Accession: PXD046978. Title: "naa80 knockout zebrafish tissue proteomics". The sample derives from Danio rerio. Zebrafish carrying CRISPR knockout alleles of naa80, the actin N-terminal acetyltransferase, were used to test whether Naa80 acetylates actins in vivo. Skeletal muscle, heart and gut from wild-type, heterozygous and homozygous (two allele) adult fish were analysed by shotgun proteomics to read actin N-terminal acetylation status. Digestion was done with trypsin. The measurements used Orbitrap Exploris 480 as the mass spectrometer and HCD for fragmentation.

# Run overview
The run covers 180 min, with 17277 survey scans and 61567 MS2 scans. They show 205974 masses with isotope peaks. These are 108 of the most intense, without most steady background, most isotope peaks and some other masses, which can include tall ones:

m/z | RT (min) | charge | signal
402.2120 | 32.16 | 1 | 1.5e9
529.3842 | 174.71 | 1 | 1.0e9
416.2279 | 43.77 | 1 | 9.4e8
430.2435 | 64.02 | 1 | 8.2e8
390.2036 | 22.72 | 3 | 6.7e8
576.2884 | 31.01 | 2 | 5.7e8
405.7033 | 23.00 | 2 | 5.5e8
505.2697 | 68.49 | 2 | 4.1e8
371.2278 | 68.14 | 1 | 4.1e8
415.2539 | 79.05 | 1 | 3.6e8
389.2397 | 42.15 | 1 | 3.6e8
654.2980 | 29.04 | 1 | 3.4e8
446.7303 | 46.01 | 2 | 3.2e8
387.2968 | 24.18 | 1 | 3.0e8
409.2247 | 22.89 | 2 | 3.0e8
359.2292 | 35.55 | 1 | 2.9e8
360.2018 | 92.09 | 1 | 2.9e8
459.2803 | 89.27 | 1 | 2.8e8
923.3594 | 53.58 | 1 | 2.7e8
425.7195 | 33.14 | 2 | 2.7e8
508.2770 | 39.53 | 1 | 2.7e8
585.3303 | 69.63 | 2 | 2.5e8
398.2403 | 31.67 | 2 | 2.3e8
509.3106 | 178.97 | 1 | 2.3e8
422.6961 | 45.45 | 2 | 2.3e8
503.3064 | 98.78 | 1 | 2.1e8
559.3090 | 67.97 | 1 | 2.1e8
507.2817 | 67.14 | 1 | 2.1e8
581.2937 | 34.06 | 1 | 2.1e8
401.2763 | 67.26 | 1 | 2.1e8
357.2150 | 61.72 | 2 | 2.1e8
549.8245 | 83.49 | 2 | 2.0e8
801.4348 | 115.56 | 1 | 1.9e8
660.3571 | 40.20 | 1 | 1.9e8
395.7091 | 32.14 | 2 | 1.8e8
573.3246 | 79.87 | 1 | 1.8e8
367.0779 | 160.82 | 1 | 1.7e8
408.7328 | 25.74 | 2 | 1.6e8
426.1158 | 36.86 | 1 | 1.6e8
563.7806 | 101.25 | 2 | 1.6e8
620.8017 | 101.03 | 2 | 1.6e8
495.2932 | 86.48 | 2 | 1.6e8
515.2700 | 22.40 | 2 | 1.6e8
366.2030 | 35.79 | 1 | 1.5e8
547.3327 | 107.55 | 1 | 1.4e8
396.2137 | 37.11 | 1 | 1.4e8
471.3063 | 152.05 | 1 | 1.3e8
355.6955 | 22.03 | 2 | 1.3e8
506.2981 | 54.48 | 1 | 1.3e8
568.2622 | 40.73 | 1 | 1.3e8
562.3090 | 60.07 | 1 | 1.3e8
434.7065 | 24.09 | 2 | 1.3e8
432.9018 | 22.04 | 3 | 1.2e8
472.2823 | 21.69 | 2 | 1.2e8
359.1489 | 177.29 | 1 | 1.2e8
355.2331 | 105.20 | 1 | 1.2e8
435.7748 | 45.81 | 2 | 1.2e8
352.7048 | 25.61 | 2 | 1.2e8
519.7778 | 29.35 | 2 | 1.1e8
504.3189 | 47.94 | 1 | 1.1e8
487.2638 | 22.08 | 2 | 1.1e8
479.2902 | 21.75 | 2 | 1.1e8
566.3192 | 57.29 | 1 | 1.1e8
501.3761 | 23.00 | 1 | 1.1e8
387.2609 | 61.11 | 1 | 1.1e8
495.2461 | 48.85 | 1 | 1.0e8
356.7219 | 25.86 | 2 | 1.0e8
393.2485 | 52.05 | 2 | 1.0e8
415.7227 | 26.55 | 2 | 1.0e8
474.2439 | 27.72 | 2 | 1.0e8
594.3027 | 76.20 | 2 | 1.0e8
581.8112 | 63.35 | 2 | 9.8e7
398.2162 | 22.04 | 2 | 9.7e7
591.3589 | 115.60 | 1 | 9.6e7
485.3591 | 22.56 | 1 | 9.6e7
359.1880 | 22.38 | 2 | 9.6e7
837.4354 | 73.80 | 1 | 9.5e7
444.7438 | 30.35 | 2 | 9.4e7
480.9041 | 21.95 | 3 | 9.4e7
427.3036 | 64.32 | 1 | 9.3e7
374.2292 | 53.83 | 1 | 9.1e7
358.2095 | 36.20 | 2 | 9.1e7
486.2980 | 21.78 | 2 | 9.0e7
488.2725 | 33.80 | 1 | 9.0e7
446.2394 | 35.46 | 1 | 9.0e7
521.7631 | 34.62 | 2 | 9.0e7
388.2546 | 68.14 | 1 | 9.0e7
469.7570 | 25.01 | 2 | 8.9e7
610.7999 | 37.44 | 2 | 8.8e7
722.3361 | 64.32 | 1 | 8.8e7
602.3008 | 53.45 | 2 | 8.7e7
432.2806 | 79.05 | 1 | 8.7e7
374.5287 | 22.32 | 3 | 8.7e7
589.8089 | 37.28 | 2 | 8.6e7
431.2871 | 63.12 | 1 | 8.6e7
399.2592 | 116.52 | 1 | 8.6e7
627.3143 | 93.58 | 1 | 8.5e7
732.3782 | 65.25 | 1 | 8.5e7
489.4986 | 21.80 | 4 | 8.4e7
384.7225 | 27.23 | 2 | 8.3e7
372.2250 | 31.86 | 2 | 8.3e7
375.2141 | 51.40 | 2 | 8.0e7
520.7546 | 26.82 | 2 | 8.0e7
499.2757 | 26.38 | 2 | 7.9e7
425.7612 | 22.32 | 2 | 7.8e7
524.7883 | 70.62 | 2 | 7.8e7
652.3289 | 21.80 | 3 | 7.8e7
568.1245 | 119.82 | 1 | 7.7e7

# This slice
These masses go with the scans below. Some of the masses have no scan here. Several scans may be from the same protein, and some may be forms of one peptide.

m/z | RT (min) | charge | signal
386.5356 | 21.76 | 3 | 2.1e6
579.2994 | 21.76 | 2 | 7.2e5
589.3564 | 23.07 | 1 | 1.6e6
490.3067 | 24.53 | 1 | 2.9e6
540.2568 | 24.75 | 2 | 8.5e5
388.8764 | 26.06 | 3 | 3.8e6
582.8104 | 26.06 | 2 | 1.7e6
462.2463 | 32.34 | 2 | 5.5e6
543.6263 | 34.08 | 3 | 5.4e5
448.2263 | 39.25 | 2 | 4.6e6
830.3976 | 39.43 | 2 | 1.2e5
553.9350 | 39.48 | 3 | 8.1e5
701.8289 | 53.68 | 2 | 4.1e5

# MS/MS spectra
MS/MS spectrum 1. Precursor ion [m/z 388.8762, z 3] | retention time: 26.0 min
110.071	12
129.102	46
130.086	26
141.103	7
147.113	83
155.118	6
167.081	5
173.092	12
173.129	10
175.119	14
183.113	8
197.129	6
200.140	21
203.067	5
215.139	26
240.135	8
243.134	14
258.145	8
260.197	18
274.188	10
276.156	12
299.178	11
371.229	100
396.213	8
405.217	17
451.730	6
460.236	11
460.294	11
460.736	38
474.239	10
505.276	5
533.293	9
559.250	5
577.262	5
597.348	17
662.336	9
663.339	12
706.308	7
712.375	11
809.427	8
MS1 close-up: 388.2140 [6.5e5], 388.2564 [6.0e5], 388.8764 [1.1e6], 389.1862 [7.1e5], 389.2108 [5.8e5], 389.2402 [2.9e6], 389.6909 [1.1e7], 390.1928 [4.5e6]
Fragment ions: y1 at 175.12, y2 at 274.19, y5 at 597.35, y5 2+ at 299.18, y6 at 712.38, y7 at 809.43, y7 2+ at 405.22, y7-H2O 2+ at 396.21, y8-H2O 2+ at 460.24, y8-NH3 2+ at 460.74, a2 at 200.14, H immonium at 110.07
Suggested sequence: NLQPDHSVVR (prob. 99%)
Source protein: Regucalcin (rgn, Q6TLF6)

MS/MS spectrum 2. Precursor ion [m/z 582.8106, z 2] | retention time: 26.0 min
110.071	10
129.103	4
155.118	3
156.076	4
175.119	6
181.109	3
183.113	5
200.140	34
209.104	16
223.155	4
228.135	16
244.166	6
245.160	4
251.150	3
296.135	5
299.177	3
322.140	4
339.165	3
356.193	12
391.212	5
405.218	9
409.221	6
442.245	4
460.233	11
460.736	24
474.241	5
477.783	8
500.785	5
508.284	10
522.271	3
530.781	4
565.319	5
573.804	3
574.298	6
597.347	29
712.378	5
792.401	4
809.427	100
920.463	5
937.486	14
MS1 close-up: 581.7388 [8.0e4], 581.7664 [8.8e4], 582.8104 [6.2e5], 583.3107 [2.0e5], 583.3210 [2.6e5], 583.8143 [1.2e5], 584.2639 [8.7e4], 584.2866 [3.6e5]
Same neutral mass as scan 1, at another charge and at about the same time. Shared peaks include that scan's y1, y5, y5 2+, y6, y7 and y7 2+.
Fragment ions: y1 at 175.12, y5 at 597.35, y5 2+ at 299.18, y6 at 712.38, y7 at 809.43, y7 2+ at 405.22, y8 at 937.49, b2 at 228.14, b3 at 356.19, y7-NH3 at 792.40, y8-NH3 at 920.46, y8-NH3 2+ at 460.74, b3-NH3 at 339.17, a2 at 200.14, precursor-H2O 2+ at 573.80, precursor-NH3 2+ at 574.30, H immonium at 110.07
Suggested sequence: NLQPDHSVVR (prob. 99%)
Source protein: Regucalcin (rgn, Q6TLF6)

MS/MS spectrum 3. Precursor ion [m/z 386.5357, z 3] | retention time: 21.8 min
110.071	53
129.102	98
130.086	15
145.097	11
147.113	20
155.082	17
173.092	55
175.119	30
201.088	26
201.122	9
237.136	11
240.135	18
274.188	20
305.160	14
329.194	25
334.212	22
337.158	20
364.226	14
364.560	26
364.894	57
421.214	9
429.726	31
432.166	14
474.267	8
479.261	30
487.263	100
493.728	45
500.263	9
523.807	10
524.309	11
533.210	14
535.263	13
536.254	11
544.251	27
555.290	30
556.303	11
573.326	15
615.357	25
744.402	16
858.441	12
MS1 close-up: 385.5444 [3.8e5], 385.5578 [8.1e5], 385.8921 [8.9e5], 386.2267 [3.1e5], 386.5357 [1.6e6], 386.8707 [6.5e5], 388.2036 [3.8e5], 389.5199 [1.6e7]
Fragment ions: y1 at 175.12, y4 at 487.26, y5 at 615.36, y6 at 744.40, y7 at 858.44, y7 2+ at 429.73, y8 2+ at 479.26, b2 at 201.09, y7-NH3 2+ at 421.21, a2 at 173.09
Suggested sequence: AEVNEKPNTR (prob. 99%)
Source protein: Regucalcin (rgn, Q6TLF6)

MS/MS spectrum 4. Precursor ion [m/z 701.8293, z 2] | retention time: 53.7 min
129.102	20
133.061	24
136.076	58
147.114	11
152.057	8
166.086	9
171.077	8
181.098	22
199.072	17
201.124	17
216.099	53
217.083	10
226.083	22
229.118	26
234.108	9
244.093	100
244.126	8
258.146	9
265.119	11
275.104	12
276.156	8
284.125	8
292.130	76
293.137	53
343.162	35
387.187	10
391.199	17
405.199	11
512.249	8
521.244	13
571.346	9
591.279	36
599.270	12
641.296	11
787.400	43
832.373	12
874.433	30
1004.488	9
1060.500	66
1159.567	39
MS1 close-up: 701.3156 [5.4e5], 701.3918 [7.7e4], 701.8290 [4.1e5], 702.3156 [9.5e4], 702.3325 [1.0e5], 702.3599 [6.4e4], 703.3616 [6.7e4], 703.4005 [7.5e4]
Fragment ions: y1 at 147.11, y2 at 276.16, y3 at 405.20, y4 at 591.28, y6 at 787.40, y7 at 874.43, y9 at 1060.50, y10 at 1159.57, b2 at 244.09, b3 at 343.16, y1-H2O at 129.10, y2-H2O at 258.15, y3-H2O at 387.19, b2-H2O at 226.08, a2 at 216.10, int ES-H2O at 199.07, int EV-CO at 201.12, int ES at 217.08, int EV at 229.12, int PVWE at 512.25, int PVWEE at 641.30
Suggested sequence: NEVGESPVWEEK (prob. 99%)
Source protein: Regucalcin (rgn, Q6TLF6)

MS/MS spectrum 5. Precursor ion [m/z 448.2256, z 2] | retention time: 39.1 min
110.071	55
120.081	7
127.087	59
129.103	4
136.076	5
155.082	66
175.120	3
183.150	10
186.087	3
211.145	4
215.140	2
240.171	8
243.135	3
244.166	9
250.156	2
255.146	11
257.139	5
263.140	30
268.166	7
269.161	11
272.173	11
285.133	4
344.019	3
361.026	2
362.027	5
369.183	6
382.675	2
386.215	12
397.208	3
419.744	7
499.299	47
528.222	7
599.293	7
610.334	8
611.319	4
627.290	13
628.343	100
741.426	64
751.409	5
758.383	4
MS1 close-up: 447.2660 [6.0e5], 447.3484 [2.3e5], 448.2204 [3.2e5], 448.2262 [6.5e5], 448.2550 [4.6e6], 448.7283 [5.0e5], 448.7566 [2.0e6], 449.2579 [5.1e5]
Fragment ions: y2 at 269.16, y5 at 611.32, y6 at 758.38, b2 at 285.13, b4 at 528.22, b5 at 627.29, b6 2+ at 382.68, a2 at 257.14, a5 at 599.29, H immonium at 110.07, F immonium at 120.08
Suggested sequence: HFDQVHL (prob. 65%)
Source protein: Regucalcin (rgn, Q6TLF6), if the peptide is right

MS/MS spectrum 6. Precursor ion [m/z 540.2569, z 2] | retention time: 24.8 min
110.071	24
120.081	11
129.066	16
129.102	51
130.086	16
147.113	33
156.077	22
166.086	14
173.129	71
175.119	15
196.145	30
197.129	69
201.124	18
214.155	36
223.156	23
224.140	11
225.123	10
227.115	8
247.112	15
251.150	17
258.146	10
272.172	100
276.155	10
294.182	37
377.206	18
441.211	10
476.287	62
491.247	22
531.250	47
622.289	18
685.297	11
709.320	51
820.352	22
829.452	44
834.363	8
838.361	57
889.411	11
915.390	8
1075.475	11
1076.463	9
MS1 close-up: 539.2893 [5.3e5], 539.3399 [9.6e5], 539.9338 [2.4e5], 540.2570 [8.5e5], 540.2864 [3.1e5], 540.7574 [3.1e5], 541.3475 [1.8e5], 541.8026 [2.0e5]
Fragment ions: y1 at 147.11, y2 at 276.16, y3 at 377.21, y4 at 491.25, y5 at 622.29, y6 at 709.32, y7 at 838.36, y1-H2O at 129.10, y1-NH3 at 130.09, y2-H2O at 258.15, y7-H2O at 820.35, b2-H2O at 224.14, b2-NH3 at 225.12, b6-H2O at 685.30, b8-H2O at 915.39, a2 at 214.16, precursor-H2O 2+ at 531.25
Suggested sequence: QIESMNTEK (prob. 99%)
Source protein: Regucalcin (rgn, Q6TLF6)

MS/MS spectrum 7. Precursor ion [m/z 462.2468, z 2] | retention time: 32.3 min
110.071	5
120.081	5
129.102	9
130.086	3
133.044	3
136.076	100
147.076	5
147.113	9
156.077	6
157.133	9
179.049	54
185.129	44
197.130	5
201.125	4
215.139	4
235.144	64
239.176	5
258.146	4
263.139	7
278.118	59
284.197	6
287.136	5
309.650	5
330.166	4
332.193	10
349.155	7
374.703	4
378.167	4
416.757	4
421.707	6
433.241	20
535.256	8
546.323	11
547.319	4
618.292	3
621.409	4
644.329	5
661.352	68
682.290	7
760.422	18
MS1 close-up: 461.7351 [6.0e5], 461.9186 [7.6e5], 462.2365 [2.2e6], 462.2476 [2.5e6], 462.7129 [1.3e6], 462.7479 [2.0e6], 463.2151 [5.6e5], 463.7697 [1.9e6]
Fragment ions: y1 at 147.11, y3 at 332.19, y4 at 433.24, y5 at 546.32, y6 at 661.35, y7 at 760.42, b2 at 263.14, b3 at 378.17, y1-H2O at 129.10, y1-NH3 at 130.09, y2-NH3 at 258.15, y6-NH3 at 644.33, a2 at 235.14, int IT-H2O at 197.13, int IT at 215.14, int TGQ at 287.14, int DIT at 330.17, Y immonium at 136.08
Suggested sequence: YVDITGQK (prob. 99%)
Source protein: Regucalcin (rgn, Q6TLF6)

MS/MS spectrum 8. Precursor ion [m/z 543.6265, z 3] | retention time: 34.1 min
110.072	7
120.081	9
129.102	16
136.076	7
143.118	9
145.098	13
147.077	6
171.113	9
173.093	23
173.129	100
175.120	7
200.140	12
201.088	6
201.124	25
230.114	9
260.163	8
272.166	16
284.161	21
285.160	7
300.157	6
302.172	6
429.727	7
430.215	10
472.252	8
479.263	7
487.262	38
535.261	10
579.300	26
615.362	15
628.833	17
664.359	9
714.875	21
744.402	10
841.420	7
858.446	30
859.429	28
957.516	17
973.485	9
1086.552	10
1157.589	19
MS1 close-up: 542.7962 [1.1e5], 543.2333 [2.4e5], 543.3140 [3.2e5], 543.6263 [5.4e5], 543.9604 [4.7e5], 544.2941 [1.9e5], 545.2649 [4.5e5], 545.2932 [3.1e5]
Relative to scan 3, this peptide measures about 471.27 Da heavier. Shared peaks include scan 3's y1, y4, y5, y6, y7, y7 2+ and y8 2+.
Fragment ions: y1 at 175.12, y4 at 487.26, y5 at 615.36, y6 at 744.40, y7 at 858.45, y7 2+ at 429.73, y8 at 957.52, y8 2+ at 479.26, y9 at 1086.55, y10 at 1157.59, y10 2+ at 579.30, y11 2+ at 628.83, y12 2+ at 664.36, y13 2+ at 714.88, b2 at 201.12, b3 at 302.17, y7-NH3 at 841.42, y9-NH3 2+ at 535.26, b3-H2O at 284.16, a2 at 173.13, int AV-CO at 143.12, int TA-CO at 145.10, int AV at 171.11, int TA at 173.09, int AE at 201.09, int VAE at 300.16
Suggested sequence: SITAVAEVNEKPNTR (prob. 99%)
Source protein: Regucalcin (rgn, Q6TLF6)

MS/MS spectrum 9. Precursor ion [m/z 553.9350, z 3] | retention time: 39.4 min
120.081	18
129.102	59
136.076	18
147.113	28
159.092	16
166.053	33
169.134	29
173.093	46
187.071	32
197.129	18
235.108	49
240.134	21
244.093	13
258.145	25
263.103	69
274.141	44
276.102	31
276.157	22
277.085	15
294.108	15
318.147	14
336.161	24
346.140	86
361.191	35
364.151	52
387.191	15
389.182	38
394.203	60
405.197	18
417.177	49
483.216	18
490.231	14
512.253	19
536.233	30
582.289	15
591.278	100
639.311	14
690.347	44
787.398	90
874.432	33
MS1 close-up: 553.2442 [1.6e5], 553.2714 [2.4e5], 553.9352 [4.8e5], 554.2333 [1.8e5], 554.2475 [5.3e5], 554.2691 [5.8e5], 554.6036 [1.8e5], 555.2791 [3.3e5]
Relative to scan 4, the neutral mass is about 257.14 Da heavier. The peaks in common include that scan's y1, y2, y3, y4, y6 and y7.
Fragment ions: y1 at 147.11, y2 at 276.16, y3 at 405.20, y4 at 591.28, y5 at 690.35, y6 at 787.40, y6 2+ at 394.20, y7 at 874.43, b2 at 258.15, y1-H2O at 129.10, y3-H2O at 387.19, b2-H2O at 240.13, b4-H2O at 483.22, b5-H2O at 582.29, b6-H2O at 639.31, int PVWE at 512.25, W immonium at 159.09
Suggested sequence: EKNEVGESPVWEEK (prob. 99%)
Source protein: Regucalcin (rgn, Q6TLF6)

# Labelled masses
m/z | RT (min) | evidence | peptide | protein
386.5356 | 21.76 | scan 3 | AEVNEKPNTR | rgn
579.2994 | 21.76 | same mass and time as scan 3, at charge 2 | AEVNEKPNTR | rgn
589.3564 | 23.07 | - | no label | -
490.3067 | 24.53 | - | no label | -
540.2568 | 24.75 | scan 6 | QIESMNTEK | rgn
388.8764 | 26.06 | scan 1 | NLQPDHSVVR | rgn
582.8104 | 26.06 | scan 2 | NLQPDHSVVR | rgn
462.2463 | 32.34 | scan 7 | YVDITGQK | rgn
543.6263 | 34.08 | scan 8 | SITAVAEVNEKPNTR | rgn
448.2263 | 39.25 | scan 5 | HFDQVHL (uncertain) | rgn, if the peptide is right
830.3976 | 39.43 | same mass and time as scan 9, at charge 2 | EKNEVGESPVWEEK | rgn
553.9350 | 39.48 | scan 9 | EKNEVGESPVWEEK | rgn
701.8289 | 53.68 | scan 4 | NEVGESPVWEEK | rgn

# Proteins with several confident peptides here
- Scans 1, 2, 3, 4, 6, 7, 8 and 9: 7 peptides of Regucalcin (rgn, Q6TLF6). These scans cover residues 12-25, 31-38, 48-56, 86-100 and 132-141 of its 295 residues. Scan 5 may belong here too.